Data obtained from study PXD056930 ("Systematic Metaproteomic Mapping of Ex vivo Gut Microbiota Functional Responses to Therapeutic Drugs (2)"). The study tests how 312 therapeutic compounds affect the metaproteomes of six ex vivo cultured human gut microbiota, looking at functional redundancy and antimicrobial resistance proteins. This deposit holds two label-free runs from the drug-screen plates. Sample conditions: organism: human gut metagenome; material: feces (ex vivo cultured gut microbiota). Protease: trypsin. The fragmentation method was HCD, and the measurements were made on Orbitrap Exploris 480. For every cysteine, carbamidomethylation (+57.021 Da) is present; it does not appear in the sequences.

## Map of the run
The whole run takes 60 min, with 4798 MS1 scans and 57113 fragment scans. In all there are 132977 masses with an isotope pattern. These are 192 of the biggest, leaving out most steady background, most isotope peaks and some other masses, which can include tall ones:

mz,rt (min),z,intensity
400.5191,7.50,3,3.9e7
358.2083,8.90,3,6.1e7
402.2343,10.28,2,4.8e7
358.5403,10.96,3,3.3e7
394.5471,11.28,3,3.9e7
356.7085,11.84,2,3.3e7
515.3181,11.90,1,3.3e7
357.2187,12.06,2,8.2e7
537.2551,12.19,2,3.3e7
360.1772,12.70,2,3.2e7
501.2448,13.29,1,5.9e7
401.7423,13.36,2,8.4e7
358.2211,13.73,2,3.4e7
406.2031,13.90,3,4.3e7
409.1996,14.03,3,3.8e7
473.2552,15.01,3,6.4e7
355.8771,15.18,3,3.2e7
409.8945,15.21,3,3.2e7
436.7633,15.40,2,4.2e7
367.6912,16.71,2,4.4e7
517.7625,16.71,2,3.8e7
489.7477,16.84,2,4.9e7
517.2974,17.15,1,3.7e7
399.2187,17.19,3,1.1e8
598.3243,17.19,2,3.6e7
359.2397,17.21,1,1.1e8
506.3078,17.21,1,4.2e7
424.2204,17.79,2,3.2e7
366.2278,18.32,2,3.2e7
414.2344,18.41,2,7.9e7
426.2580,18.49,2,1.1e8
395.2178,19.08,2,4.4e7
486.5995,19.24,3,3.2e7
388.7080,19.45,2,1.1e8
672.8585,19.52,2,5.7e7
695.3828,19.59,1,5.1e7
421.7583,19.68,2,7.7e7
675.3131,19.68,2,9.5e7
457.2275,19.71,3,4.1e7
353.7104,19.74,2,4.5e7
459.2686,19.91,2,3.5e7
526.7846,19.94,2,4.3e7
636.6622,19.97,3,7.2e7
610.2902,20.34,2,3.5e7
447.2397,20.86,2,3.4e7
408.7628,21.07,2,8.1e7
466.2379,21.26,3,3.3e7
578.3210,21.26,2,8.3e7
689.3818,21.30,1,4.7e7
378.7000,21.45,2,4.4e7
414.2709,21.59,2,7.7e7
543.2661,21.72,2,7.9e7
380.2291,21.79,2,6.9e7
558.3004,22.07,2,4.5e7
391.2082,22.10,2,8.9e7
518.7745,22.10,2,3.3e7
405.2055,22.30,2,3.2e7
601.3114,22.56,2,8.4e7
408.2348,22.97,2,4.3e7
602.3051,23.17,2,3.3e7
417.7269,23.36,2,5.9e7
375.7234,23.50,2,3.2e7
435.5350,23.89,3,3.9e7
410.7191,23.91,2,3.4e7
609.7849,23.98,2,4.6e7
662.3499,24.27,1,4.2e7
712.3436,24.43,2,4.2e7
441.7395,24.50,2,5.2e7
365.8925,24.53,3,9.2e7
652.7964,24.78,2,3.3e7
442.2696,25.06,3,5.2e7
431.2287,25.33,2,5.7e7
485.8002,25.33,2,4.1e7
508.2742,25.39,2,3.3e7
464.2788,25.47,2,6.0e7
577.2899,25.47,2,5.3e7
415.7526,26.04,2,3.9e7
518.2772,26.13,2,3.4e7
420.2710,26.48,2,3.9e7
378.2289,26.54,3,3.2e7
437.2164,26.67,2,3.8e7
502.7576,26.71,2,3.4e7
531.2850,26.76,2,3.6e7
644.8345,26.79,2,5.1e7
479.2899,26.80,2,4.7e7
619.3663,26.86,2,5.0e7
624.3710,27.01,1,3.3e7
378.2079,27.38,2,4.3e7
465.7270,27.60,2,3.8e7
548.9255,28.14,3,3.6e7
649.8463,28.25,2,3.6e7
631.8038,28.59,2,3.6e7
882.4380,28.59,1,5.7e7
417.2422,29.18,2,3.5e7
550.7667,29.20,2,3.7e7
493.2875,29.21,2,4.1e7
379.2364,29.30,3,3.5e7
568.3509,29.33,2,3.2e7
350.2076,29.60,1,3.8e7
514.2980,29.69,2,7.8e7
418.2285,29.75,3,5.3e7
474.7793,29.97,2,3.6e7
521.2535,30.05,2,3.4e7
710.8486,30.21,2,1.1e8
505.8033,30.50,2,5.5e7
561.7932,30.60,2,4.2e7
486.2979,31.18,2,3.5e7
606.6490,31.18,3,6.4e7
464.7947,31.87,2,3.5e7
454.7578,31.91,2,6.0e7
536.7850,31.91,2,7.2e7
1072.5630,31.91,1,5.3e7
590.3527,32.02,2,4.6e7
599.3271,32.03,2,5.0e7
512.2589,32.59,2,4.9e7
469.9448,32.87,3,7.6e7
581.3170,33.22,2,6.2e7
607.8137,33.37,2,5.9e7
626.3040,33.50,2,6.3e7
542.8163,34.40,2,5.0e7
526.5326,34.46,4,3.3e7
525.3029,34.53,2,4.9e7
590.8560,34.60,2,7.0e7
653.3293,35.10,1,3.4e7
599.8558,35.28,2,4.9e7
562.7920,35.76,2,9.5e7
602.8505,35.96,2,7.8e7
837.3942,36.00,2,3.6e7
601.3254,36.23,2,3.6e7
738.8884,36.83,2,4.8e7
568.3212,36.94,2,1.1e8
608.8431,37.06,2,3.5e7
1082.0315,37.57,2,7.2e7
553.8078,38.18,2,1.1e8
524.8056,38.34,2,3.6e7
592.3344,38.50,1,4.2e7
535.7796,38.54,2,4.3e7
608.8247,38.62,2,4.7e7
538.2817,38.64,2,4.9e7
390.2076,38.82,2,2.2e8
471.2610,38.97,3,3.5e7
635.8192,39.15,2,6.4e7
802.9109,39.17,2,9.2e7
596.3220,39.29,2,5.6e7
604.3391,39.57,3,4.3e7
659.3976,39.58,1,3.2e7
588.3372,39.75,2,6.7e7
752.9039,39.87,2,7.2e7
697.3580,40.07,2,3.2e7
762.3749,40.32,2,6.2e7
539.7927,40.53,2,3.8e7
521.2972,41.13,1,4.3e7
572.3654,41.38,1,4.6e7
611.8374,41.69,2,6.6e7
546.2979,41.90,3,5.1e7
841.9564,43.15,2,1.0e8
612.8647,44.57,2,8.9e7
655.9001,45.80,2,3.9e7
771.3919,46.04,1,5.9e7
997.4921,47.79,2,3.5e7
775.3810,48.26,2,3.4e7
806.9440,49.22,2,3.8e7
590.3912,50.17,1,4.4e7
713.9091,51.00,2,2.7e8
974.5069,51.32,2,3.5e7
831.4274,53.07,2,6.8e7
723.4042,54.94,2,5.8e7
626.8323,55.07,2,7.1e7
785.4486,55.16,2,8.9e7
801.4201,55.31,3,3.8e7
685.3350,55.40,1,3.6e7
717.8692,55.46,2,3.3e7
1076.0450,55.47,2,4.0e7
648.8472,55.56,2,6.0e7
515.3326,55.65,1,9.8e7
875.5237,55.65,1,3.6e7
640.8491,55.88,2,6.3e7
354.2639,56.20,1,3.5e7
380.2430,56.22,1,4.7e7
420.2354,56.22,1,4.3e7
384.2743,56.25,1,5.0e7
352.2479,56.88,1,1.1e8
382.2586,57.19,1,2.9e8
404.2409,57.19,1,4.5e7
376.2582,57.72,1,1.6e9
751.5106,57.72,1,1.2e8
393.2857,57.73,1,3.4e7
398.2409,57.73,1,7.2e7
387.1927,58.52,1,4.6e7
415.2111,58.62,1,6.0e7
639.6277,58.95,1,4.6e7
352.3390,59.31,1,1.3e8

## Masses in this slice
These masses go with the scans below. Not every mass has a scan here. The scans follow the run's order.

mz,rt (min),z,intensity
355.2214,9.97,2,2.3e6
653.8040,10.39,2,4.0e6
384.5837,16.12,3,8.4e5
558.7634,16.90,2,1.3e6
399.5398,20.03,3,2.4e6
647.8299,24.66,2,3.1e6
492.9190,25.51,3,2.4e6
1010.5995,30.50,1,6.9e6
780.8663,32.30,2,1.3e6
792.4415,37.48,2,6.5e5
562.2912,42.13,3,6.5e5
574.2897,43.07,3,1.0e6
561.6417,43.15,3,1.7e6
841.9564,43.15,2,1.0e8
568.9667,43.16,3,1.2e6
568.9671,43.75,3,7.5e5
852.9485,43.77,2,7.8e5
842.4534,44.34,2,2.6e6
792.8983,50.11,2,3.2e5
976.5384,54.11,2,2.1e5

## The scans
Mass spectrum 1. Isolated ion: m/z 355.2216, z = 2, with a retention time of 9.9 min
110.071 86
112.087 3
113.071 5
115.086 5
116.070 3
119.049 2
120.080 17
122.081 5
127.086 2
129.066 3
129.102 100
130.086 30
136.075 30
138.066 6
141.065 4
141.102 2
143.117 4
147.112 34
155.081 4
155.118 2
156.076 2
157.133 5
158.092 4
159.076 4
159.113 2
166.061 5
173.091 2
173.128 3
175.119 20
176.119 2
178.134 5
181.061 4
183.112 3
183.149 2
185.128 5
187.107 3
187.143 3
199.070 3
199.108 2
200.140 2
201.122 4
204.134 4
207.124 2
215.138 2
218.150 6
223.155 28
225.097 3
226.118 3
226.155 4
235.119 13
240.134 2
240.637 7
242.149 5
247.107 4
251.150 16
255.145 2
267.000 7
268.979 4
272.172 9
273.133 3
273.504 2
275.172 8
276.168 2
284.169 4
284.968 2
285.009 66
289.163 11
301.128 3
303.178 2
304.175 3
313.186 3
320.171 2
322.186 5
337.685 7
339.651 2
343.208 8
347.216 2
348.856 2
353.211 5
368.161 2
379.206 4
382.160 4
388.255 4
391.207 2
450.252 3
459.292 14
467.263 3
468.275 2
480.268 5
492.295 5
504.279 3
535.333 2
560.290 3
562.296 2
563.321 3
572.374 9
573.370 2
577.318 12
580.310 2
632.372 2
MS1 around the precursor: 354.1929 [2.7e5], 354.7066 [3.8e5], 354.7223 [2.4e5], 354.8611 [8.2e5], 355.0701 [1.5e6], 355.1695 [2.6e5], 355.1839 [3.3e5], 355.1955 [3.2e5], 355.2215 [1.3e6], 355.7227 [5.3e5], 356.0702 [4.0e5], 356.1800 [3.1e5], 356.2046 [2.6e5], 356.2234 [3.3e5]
Explained peaks: 147.112 y1 +K; 218.150 y2 +A; 275.172 y3 +G; 388.255 y4 +L; 459.292 y5 +A; 572.374 y6 +I; 251.150 b2 +HI; 322.186 b3 +A; 492.295 b5 +LG; 129.102 y1-18; 130.086 y1-17; 200.140 y2-18; 201.122 y2-17; 304.175 b3-18; 223.155 a2; 242.149 int(ALG); 313.186 int(ALGA); 110.071 immonium H
Candidate peptides:
1) HIALGAK: 90%

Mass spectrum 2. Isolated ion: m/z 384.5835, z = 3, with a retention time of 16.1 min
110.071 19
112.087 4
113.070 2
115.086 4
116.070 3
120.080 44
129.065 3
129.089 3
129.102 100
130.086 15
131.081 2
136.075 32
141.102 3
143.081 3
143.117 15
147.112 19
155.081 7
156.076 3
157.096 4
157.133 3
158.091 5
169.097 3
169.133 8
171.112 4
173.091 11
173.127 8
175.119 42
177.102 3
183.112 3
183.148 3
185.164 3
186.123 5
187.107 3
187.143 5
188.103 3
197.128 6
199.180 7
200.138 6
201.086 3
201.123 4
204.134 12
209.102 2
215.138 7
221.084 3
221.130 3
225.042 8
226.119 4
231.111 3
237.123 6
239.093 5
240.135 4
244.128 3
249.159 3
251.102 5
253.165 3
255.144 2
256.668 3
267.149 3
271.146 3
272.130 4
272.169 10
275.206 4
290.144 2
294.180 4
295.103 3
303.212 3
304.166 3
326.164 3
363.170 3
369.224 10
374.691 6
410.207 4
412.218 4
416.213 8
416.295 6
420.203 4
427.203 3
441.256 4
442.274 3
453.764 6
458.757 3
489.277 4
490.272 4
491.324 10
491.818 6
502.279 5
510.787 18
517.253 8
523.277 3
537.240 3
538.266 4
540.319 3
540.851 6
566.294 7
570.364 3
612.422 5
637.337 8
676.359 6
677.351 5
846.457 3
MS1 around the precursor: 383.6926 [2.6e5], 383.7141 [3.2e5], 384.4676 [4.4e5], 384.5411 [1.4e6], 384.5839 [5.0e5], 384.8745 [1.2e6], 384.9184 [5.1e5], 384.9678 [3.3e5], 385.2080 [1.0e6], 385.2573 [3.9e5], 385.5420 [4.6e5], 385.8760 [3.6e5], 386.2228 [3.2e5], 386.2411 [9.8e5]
Explained peaks: 175.119 y1 +R; 303.212 y2 +K; 416.295 y3 +L; 612.422 y5 +PV; 491.324 y8^2 +NRV; 540.851 y9^2 +V; 171.112 b2 +AV; 441.256 b4 +NR; 221.130 b4^2; 540.319 b5 +V; 158.091 y1-17; 200.138 y3-17^2; 267.149 b3-18; 143.117 a2; 112.087 immonium R-17
Candidate peptides:
1) AVNRVPVLKR: 99%

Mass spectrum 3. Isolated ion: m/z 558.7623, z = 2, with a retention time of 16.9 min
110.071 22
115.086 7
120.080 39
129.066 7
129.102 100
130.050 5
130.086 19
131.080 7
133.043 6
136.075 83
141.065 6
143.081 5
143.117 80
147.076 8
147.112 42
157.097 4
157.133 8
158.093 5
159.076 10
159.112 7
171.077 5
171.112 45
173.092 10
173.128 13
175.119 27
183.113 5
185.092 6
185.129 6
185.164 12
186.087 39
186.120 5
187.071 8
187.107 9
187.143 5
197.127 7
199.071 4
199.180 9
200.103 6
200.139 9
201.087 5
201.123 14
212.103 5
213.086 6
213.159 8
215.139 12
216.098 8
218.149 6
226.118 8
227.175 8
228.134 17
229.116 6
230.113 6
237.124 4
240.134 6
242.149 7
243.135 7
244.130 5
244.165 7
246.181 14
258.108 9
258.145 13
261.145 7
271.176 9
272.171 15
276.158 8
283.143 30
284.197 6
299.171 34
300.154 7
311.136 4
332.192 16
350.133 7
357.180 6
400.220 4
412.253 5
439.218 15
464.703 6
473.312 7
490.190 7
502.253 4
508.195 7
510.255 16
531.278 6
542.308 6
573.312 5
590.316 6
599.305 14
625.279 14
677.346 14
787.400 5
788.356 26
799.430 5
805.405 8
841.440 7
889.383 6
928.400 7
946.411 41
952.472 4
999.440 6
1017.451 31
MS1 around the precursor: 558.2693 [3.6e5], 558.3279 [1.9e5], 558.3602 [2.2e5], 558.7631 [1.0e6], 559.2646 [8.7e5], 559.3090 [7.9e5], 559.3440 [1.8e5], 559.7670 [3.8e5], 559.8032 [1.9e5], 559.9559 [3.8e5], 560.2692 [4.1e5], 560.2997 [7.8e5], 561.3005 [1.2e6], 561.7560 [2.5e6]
Explained peaks: no ion series assigned
Candidate peptides: unknown

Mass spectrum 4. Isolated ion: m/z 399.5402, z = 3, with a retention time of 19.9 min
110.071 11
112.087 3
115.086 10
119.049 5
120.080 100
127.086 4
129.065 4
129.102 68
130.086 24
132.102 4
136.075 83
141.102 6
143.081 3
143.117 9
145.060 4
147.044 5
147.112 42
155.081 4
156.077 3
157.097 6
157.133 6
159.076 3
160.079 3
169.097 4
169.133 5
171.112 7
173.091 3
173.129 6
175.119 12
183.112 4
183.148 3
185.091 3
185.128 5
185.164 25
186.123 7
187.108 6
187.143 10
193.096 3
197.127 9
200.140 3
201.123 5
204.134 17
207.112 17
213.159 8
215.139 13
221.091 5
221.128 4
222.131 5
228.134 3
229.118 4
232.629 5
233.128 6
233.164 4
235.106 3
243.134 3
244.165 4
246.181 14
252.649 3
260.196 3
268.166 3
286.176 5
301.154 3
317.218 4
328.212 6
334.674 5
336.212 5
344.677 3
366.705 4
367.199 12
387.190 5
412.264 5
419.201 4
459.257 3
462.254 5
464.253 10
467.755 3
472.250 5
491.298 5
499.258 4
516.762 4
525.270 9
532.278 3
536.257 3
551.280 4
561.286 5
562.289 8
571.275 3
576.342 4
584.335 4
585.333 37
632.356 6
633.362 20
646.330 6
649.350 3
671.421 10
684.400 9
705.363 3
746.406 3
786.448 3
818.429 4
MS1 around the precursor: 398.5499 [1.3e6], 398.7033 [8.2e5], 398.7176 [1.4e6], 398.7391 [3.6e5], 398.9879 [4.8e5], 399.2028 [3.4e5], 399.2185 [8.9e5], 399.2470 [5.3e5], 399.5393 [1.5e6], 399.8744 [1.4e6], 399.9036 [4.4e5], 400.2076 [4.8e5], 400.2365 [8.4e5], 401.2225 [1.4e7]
Explained peaks: 147.112 y1 +K; 204.134 y2 +G; 367.199 y3 +Y; 464.253 y4 +P; 232.629 y4^2; 551.280 y5 +S; 467.755 y8^2 +RLN; 525.270 y9^2 +D; 419.201 b3 +FDR; 532.278 b4 +L; 646.330 b5 +N; 129.102 y1-18; 130.086 y1-17; 186.123 y2-18; 187.108 y2-17; 516.762 y9-17^2; 235.106 a2; 499.258 int(DRLN); 112.087 immonium R-17; 120.080 immonium F; 136.075 immonium Y
Candidate peptides:
1) FDRLNSPYGK: 99%

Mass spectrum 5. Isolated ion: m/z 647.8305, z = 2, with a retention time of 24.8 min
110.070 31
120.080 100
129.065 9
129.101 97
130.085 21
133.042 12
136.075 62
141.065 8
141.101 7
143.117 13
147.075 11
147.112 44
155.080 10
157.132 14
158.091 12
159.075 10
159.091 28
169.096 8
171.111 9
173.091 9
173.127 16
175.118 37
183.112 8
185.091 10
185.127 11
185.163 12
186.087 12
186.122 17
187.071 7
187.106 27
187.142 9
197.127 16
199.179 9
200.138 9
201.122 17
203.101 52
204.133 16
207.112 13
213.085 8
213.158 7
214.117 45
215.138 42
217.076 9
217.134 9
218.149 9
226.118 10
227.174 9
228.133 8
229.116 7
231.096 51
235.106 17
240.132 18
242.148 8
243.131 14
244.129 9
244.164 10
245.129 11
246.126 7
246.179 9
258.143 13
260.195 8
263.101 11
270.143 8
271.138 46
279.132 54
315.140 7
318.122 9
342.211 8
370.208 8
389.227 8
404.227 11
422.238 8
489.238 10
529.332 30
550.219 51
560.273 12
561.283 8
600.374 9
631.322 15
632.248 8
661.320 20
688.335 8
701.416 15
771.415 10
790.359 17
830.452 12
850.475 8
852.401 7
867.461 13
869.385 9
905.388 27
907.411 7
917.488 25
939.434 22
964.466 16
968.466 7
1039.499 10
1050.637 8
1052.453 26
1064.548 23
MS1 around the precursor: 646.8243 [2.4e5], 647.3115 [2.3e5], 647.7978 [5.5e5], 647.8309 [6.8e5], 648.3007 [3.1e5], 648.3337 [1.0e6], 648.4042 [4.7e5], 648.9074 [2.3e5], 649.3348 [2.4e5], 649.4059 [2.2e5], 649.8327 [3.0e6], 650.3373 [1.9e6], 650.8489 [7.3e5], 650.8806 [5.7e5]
Explained peaks: 147.112 y1 +K; 260.195 y2 +L; 529.332 y5 +PAT; 600.374 y6 +A; 701.416 y7 +T; 830.452 y8 +E; 917.488 y9 +S; 1064.548 y10 +F; 231.096 b2 +TE; 129.101 y1-18; 130.085 y1-17; 342.211 y7-18^2; 213.085 b2-18; 203.101 a2; 240.132 int(APA); 270.143 int(TAP); 120.080 immonium F
Candidate peptides:
1) TEFSETAPATLK: 99%

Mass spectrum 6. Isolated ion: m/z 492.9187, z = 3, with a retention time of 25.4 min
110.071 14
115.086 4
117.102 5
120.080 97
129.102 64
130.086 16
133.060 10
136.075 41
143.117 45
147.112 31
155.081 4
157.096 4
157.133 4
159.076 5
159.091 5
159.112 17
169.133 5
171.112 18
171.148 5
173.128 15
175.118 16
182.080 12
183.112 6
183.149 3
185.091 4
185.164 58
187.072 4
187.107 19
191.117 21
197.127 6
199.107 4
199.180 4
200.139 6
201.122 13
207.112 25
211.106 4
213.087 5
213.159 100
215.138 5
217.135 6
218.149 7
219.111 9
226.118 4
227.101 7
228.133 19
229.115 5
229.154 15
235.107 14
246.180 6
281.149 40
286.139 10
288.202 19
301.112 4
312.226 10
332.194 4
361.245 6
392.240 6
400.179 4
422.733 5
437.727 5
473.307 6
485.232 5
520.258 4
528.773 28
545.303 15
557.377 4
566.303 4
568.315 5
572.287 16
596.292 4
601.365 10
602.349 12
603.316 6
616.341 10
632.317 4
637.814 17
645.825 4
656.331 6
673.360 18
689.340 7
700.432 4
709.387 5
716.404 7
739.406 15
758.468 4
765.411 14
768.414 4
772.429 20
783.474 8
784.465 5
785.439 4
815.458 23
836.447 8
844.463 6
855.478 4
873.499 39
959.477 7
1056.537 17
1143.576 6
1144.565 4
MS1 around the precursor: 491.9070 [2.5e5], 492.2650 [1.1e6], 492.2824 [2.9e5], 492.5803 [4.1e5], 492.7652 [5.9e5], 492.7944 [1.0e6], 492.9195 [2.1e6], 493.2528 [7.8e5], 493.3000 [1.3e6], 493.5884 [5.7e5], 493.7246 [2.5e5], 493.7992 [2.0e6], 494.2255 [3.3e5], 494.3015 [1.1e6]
Explained peaks: 147.112 y1 +K; 218.149 y2 +A; 332.194 y3 +N; 603.316 y5 +RD; 716.404 y6 +I; 844.463 y7 +Q; 422.733 y7^2; 959.477 y8 +D; 1056.537 y9 +P; 528.773 y9^2; 1143.576 y10 +S; 572.287 y10^2; 645.825 y11^2 +F; 689.340 y12^2 +S; 187.107 b2 +VS; 129.102 y1-18; 130.086 y1-17; 200.139 y2-18; 201.122 y2-17; 520.258 y9-17^2; 159.112 a2; 301.112 int(DNA); 120.080 immonium F
Candidate peptides:
1) VSFSPDQIRDNAK: 99%

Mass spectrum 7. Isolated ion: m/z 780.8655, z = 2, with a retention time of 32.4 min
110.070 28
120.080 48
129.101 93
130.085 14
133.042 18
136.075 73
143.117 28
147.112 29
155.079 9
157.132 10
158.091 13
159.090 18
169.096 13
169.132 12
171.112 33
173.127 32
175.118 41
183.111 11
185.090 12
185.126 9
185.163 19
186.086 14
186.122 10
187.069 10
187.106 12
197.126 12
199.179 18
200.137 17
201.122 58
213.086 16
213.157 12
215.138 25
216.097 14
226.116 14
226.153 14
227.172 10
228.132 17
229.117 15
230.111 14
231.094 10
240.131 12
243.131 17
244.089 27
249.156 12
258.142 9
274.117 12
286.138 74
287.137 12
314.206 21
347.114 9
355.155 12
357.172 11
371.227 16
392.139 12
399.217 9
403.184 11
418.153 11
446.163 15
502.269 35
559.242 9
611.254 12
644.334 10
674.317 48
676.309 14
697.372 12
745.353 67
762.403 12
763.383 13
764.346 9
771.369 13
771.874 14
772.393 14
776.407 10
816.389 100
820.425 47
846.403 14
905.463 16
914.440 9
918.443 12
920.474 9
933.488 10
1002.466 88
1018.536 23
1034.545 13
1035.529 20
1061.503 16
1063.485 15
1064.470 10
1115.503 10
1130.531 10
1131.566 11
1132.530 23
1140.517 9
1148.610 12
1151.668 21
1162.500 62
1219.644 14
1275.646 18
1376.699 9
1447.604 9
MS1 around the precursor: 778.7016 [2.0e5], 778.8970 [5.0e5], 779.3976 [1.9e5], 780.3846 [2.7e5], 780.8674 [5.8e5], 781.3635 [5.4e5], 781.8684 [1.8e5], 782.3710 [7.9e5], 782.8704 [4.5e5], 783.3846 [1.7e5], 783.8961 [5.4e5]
Explained peaks: 175.118 y1 +R; 502.269 y4 +QQA; 674.317 y6 +GD; 745.353 y7 +A; 816.389 y8 +A; 1002.466 y9 +W; 1162.500 y10 +C; 171.112 b2 +IG; 286.138 b3 +D; 399.217 b4 +L; 158.091 y1-17; 143.117 a2; 258.142 a3; 371.227 a4; 244.089 int(AGD); 418.153 int(CWA); 133.042 immonium C(cam); 159.090 immonium W
Candidate peptides:
1) IGDLCWAAGDQQAR: 99%

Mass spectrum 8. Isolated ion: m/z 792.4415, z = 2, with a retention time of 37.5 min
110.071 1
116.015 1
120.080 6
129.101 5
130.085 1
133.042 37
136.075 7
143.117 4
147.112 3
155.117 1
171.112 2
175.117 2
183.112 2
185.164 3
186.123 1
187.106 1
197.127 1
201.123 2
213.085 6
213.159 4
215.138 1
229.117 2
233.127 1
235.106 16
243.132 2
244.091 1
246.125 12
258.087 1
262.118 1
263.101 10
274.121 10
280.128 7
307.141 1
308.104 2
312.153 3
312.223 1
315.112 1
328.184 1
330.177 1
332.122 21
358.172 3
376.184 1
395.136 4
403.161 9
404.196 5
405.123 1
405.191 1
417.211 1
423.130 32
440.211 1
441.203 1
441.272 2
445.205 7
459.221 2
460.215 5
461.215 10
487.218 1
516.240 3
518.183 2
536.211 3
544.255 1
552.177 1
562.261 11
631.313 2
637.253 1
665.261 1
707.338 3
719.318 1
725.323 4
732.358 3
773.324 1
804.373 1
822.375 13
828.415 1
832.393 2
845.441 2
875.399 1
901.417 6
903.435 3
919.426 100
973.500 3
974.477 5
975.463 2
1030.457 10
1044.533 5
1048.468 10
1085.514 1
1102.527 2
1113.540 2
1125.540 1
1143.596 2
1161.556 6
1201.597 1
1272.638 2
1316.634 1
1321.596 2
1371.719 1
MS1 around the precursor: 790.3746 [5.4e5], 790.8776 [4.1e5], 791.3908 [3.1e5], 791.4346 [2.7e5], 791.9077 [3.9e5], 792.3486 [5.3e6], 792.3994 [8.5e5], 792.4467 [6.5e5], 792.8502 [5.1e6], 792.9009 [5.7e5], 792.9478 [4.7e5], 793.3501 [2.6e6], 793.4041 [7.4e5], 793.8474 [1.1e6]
Explained peaks: 175.117 y1 +R; 631.313 y6; 732.358 y7 +T; 845.441 y8 +L; 973.500 y9 +Q; 1044.533 y10 +A; 1143.596 y11 +V; 1272.638 y12 +E; 1371.719 y13 +V; 213.159 b2 +LV; 312.223 b3 +V; 441.272 b4 +E; 358.172 y7-17^2; 828.415 y8-17; 185.164 a2
Candidate peptides:
1) LVVEVAQLTGDNVAR: 90%

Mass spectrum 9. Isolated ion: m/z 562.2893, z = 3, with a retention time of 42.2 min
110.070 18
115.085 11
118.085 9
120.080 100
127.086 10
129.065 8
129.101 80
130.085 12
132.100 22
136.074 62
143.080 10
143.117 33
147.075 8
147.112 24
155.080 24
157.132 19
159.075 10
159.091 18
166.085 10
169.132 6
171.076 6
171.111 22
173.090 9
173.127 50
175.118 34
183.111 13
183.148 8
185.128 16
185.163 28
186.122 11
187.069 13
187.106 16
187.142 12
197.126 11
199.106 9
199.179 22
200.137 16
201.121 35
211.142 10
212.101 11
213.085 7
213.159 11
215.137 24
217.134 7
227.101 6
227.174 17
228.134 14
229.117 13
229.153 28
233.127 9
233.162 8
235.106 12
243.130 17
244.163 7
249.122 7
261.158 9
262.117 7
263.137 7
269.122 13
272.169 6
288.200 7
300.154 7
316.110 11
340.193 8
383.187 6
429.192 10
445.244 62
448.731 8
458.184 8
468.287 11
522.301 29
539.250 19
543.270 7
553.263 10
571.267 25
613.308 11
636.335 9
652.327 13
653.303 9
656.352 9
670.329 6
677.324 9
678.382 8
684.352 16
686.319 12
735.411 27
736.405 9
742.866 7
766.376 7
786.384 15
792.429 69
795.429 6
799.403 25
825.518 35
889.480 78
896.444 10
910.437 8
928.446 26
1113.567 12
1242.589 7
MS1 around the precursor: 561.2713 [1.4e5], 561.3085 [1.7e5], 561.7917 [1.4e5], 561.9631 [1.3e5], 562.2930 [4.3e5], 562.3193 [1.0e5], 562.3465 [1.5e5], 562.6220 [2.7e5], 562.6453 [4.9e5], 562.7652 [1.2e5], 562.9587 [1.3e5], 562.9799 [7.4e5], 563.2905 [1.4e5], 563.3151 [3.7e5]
Explained peaks: 175.118 y1 +R; 539.250 y4 +SNY; 652.327 y5 +L; 799.403 y6 +F; 928.446 y7 +E; 1113.567 y9 +GK; 1242.589 y10 +E; 686.319 y11^2 +E; 742.866 y12^2 +L; 786.384 y13^2 +S; 201.121 b2 +IS; 910.437 y7-18; 677.324 y11-18^2; 183.111 b2-18; 173.127 a2; 316.110 int(EEG); 429.192 int(LEEG); 120.080 immonium F; 136.074 immonium Y
Candidate peptides:
1) ISLEEGKEFLSNYR: 99%

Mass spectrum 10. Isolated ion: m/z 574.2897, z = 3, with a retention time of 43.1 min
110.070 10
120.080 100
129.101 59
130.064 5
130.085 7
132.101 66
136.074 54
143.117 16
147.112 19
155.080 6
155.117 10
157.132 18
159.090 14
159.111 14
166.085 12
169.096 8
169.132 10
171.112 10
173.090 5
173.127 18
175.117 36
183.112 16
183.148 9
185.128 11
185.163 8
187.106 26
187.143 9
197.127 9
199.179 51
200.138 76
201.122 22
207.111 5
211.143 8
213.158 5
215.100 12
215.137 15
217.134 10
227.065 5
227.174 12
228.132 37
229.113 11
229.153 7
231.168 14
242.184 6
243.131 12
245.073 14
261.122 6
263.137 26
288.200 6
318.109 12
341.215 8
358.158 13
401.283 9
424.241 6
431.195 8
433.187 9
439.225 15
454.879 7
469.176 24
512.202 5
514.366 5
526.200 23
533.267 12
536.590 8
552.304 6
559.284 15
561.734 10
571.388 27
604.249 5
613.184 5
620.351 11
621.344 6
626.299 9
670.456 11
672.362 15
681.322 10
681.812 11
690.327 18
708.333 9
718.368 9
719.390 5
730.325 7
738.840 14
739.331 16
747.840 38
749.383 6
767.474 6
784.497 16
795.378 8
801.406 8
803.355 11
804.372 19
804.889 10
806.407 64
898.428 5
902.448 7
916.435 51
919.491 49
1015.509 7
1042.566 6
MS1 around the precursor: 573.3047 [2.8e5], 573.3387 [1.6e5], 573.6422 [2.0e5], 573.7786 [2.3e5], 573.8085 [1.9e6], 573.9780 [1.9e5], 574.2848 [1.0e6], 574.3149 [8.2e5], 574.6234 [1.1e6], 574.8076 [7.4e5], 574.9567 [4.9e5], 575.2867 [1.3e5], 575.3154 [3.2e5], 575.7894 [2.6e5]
Explained peaks: 175.117 y1 +R; 288.200 y2 +L; 401.283 y3 +L; 514.366 y4 +L; 571.388 y5 +G; 670.456 y6 +V; 784.497 y7 +N; 533.267 y10^2 +AGD[+37.9469]; 626.299 y12^2 +GE; 690.327 y13^2 +Q; 747.840 y14^2 +D; 536.590 y15^3 +L; 227.174 b2 +LL; 767.474 y7-17; 681.322 y13-18^2; 681.812 y13-17^2; 738.840 y14-18^2; 739.331 y14-17^2; 795.378 y15-18^2; 199.179 a2
Candidate peptides:
1) LLDQGEAGDNVGLLLR and a calcium ion in place of two protons (+37.947 Da), position not fixed by the fragments: 90%

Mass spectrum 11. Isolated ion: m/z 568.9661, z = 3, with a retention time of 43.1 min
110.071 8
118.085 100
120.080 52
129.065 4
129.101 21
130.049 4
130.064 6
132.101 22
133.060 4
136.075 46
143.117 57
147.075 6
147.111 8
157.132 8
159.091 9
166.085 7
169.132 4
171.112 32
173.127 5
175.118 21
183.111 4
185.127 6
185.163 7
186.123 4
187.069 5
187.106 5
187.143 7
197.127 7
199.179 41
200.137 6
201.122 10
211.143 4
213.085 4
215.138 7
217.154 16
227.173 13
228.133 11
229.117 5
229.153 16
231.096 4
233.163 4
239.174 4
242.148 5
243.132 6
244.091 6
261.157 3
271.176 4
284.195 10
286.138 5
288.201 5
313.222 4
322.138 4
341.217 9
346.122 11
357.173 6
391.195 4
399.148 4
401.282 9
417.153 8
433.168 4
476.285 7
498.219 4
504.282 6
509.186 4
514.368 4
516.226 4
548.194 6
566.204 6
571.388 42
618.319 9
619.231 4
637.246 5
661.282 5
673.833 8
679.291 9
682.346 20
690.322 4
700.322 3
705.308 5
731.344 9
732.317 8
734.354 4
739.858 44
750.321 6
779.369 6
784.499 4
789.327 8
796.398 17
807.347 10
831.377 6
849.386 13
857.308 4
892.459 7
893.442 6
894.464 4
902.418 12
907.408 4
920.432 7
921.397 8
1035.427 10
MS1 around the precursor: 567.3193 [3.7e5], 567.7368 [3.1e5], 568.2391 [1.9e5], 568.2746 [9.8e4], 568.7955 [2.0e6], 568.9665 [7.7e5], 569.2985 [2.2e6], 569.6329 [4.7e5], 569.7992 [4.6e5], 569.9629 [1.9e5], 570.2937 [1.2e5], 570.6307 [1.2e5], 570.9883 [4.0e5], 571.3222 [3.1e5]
Relative to scan 10, this peptide measures about 15.97 Da lighter. Shared peaks include that scan's b2, y1, y2, y3, y4, y5 and y7. Moved by the same mass, divided by the ion's charge: that scan's y12^2 to 618.319, y13^2 to 682.346, y14^2 to 739.858.
Explained peaks: 175.118 y1 +R; 288.201 y2 +L; 401.282 y3 +L; 514.368 y4 +L; 571.388 y5 +G; 784.499 y7 +NV; 618.319 y12^2; 682.346 y13^2 +Q; 739.858 y14^2 +D; 796.398 y15^2 +L; 227.173 b2 +LL; 1035.427 b10; 271.176 y2-17; 673.833 y13-17^2; 731.344 y14-17^2; 661.282 b6-17; 732.317 b7-17; 789.327 b8-17; 199.179 a2; 244.091 int(AGD); 284.195 int(GLL); 357.173 int(LDQ)
Candidate peptides:
1) LLDQGEAGDNVGLLLR and a sodium ion in place of a proton (+21.982 Da), position not fixed by the fragments: 90%

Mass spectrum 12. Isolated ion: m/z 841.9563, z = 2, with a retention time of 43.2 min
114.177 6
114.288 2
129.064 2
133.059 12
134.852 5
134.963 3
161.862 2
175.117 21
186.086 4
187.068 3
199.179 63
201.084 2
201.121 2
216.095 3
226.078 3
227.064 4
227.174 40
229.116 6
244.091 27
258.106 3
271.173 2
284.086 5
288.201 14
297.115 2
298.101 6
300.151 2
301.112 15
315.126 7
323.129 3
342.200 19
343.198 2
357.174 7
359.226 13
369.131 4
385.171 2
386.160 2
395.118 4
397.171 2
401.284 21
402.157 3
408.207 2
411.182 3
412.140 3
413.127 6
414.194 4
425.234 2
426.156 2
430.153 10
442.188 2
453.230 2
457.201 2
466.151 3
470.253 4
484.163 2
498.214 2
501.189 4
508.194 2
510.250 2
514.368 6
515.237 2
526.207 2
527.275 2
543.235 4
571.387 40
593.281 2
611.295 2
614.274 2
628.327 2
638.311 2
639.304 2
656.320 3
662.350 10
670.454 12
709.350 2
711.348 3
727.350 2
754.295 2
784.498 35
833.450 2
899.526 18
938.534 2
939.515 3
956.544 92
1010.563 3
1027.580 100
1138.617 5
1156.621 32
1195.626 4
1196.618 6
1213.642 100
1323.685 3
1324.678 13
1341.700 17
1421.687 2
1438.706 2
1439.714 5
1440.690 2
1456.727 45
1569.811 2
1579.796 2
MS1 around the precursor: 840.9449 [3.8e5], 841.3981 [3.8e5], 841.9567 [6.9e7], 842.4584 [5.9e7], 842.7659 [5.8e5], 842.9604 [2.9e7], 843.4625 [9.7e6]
Relative to scan 11, this peptide measures about 21.98 Da lighter. Recurring here: that scan's b2, y1, y2, y3, y4, y5 and y7.
Explained peaks: 175.117 y1 +R; 288.201 y2 +L; 401.284 y3 +L; 514.368 y4 +L; 571.387 y5 +G; 670.454 y6 +V; 784.498 y7 +N; 899.526 y8 +D; 956.544 y9 +G; 1027.580 y10 +A; 1156.621 y11 +E; 1213.642 y12 +G; 1341.700 y13 +Q; 1456.727 y14 +D; 1569.811 y15 +L; 227.174 b2 +LL; 342.200 b3 +D; 470.253 b4 +Q; 527.275 b5 +G; 656.320 b6 +E; 727.350 b7 +A; 271.173 y2-17; 938.534 y9-18; 939.515 y9-17; 1010.563 y10-17; 1138.617 y11-18; 1195.626 y12-18; 1196.618 y12-17; 1323.685 y13-18; 1324.678 y13-17; 662.350 y13-18^2; 1438.706 y14-18; 453.230 b4-17; 510.250 b5-17; 638.311 b6-18; 709.350 b7-18; 199.179 a2; 628.327 a6; 129.064 int(AG); 186.086 int(QG); 187.068 int(GE); 201.084 int(EA); 201.121 int(LD-28); 216.095 int(DQ-28); 229.116 int(LD); 244.091 int(DQ); 258.106 int(GEA); 297.115 int(QGE-18); 301.112 int(DQG); 315.126 int(QGE); 357.174 int(LDQ); 414.194 int(LDQG); 430.153 int(DQGE)
Candidate peptides:
1) LLDQGEAGDNVGLLLR: 99%

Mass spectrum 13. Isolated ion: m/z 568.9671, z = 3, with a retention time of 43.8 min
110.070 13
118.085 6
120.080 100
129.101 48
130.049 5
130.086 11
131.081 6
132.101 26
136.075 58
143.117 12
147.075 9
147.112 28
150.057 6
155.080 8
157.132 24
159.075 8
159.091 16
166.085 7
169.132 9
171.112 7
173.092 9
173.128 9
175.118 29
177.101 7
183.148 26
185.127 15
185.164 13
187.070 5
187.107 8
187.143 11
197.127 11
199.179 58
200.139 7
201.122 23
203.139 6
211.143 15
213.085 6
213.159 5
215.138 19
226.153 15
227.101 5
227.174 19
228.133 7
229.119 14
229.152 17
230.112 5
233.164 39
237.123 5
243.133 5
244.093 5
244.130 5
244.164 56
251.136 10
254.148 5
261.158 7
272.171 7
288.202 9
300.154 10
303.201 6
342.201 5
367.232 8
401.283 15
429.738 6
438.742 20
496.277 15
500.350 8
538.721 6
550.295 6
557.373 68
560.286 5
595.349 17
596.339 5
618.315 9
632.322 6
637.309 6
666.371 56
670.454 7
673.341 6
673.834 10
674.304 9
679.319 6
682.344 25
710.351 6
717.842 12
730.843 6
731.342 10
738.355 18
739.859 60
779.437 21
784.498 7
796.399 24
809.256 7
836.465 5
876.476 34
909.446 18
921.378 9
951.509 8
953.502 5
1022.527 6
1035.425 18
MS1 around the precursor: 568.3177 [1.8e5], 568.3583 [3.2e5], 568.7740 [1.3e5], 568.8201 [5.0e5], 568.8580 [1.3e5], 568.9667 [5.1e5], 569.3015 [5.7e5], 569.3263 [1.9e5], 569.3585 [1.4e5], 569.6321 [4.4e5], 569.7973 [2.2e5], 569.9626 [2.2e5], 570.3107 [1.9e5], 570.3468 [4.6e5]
The same precursor as scan 11. A modification may sit on another residue here, which would move the fragments between the two sites. The peaks in common include scan 11's y1, y2, y3, y7, y12^2, y13^2, y14^2 and y15^2.
Explained peaks: 175.118 y1 +R; 288.202 y2 +L; 401.283 y3 +L; 670.454 y6 +VGL; 784.498 y7 +N; 618.315 y12^2; 682.344 y13^2 +Q; 739.859 y14^2 +D; 796.399 y15^2 +L; 227.174 b2 +LL; 342.201 b3 +D; 921.378 b9; 1035.425 b10 +N; 673.341 y13-18^2; 673.834 y13-17^2; 731.342 y14-17^2; 199.179 a2
Candidate peptides:
1) LLDQGEAGDNVGLLLR with a sodium ion in place of a proton (+21.982 Da) (unlocalised): 90%

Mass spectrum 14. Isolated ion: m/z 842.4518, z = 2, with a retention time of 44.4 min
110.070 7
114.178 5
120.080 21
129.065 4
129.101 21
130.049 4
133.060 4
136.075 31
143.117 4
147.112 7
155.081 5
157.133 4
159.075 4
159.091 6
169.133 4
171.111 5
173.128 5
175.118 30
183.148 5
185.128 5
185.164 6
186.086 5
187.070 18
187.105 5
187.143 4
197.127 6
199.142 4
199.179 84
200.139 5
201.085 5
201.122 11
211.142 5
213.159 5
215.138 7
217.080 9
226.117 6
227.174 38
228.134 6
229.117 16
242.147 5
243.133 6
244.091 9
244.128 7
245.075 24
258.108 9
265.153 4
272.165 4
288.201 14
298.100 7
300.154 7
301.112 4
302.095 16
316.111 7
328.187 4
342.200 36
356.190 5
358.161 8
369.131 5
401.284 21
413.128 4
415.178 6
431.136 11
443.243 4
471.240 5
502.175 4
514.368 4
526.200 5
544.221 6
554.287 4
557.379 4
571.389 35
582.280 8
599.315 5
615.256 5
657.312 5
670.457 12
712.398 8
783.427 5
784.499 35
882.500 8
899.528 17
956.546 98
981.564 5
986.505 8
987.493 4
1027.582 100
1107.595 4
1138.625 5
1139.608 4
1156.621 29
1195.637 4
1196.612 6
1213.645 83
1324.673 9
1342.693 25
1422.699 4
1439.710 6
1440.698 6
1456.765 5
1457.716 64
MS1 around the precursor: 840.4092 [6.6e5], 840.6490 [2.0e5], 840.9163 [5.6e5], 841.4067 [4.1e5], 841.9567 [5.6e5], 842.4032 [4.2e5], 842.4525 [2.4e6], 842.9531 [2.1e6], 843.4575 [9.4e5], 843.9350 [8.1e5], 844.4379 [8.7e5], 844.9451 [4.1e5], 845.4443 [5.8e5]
Relative to scan 12, the neutral mass is about 0.99 Da heavier. Shared peaks include scan 12's y5, y6, y7, y8, y9, y10, y11 and y12. Shifted by that mass: scan 12's b4 to 471.240, y13 to 1342.693, y14 to 1457.716.
Explained peaks: 175.118 y1 +R; 288.201 y2 +L; 401.284 y3 +L; 514.368 y4 +L; 571.389 y5 +G; 670.457 y6 +V; 784.499 y7 +N; 899.528 y8 +D; 956.546 y9 +G; 1027.582 y10 +A; 1156.621 y11 +E; 1213.645 y12 +G; 1342.693 y13 +Q[+0.9840]; 1457.716 y14 +D; 227.174 b2 +LL; 342.200 b3 +D; 471.240 b4 +Q[+0.9840]; 882.500 y8-17; 1139.608 y11-17; 1195.637 y12-18; 1196.612 y12-17; 1324.673 y13-18; 1439.710 y14-18; 1440.698 y14-17; 199.179 a2; 129.065 int(AG); 143.117 int(GL-28); 159.075 int(Q[+0.9840]G-28); 171.111 int(GL); 187.070 int(Q[+0.9840]G); 201.085 int(EA); 201.122 int(LD-28); 217.080 int(DQ[+0.9840]-28); 229.117 int(LD); 244.091 int(AGD); 245.075 int(DQ[+0.9840]); 258.108 int(GEA); 298.100 int(Q[+0.9840]GE-18); 302.095 int(DQ[+0.9840]G); 316.111 int(Q[+0.9840]GE); 358.161 int(LDQ[+0.9840]); 415.178 int(LDQ[+0.9840]G); 431.136 int(DQ[+0.9840]GE)
Candidate peptides:
1) LLDQ[+0.9840]GEAGDNVGLLLR: 99%

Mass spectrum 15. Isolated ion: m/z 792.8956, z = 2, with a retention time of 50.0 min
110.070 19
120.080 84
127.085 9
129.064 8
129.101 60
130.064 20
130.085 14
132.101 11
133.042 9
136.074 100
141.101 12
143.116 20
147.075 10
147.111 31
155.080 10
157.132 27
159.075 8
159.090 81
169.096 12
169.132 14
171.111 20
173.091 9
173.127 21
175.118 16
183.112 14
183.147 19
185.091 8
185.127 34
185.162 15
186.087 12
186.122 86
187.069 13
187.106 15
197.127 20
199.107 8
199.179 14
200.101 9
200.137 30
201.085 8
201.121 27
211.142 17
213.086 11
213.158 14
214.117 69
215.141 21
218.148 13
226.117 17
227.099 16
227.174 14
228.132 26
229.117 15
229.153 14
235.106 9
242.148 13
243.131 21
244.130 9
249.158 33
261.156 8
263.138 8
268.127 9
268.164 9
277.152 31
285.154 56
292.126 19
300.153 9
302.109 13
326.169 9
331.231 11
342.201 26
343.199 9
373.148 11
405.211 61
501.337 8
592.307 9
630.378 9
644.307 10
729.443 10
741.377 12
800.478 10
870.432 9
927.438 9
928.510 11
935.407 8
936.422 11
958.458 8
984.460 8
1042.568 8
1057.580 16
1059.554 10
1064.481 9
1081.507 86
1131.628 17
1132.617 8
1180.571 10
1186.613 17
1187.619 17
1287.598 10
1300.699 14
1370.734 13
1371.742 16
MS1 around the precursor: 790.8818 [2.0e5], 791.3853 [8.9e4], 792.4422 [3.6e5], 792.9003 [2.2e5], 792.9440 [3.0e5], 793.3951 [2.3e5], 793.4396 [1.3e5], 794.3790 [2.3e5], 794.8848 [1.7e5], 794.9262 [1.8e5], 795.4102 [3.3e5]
Explained peaks: 147.111 y1 +K; 592.307 y5; 927.438 y8 +GMF; 984.460 y9 +G; 1081.507 y10 +P; 1180.571 y11 +V; 277.152 b2 +LY; 405.211 b3 +Q; 129.101 y1-18; 130.085 y1-17; 1064.481 y10-17; 249.158 a2; 120.080 immonium F; 136.074 immonium Y
Candidate peptides:
1) LYQVPGGMFSNMLK: 99%

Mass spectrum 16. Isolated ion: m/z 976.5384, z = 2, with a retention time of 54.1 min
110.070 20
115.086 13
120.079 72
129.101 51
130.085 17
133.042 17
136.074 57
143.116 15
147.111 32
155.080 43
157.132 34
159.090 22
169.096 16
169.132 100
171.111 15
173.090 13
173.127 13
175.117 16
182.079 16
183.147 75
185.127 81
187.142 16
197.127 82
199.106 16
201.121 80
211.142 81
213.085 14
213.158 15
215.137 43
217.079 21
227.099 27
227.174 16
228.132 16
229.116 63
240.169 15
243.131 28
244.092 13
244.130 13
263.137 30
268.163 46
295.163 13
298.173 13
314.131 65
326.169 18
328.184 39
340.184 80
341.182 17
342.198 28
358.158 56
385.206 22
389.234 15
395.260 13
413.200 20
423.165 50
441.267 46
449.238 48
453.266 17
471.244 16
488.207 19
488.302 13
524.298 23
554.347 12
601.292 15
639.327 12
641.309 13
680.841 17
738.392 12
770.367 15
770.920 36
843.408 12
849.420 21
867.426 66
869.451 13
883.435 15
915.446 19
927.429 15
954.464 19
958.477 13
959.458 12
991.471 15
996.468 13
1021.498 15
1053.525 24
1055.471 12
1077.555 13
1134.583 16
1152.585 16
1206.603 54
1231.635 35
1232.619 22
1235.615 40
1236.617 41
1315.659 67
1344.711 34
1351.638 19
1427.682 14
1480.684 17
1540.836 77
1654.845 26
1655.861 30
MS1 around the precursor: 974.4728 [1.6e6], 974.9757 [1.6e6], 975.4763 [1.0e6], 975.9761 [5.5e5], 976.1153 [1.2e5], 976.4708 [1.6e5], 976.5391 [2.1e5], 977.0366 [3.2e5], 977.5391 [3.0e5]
Explained peaks: 182.079 y1 +Y; 295.163 y2 +I; 449.238 y4 +PG; 915.446 y8; 1315.659 y12; 1654.845 y15 +PLE; 185.127 b2 +LA; 395.260 b4 +IP; 157.132 a2; 110.070 immonium H; 120.079 immonium F; 136.074 immonium Y; 1655.861 y15 isotope
Candidate peptides:
1) LAIPLEPGFVHTVEPGIY: 65%

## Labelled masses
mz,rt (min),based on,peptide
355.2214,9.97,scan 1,HIALGAK
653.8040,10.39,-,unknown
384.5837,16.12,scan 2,AVNRVPVLKR
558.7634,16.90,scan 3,unknown
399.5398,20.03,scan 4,FDRLNSPYGK
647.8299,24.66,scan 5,TEFSETAPATLK
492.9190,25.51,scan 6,VSFSPDQIRDNAK
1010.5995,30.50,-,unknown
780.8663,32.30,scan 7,IGDLCWAAGDQQAR
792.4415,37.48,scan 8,LVVEVAQLTGDNVAR
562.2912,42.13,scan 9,ISLEEGKEFLSNYR
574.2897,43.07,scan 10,LLDQGEAGDNVGLLLR + a calcium ion in place of two protons (+37.947 Da) (site open)
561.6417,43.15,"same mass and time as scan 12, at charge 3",LLDQGEAGDNVGLLLR
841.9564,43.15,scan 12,LLDQGEAGDNVGLLLR
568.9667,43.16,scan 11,LLDQGEAGDNVGLLLR with a sodium ion in place of a proton (+21.982 Da) (unlocalised)
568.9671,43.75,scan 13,"LLDQGEAGDNVGLLLR, carrying a sodium ion in place of a proton (+21.982 Da) at an undetermined site"
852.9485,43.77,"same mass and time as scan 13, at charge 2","LLDQGEAGDNVGLLLR plus a sodium ion in place of a proton (+21.982 Da), site not determined"
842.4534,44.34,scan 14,LLDQ[+0.9840]GEAGDNVGLLLR
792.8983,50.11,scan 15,LYQVPGGMFSNMLK
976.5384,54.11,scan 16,LAIPLEPGFVHTVEPGIY (uncertain)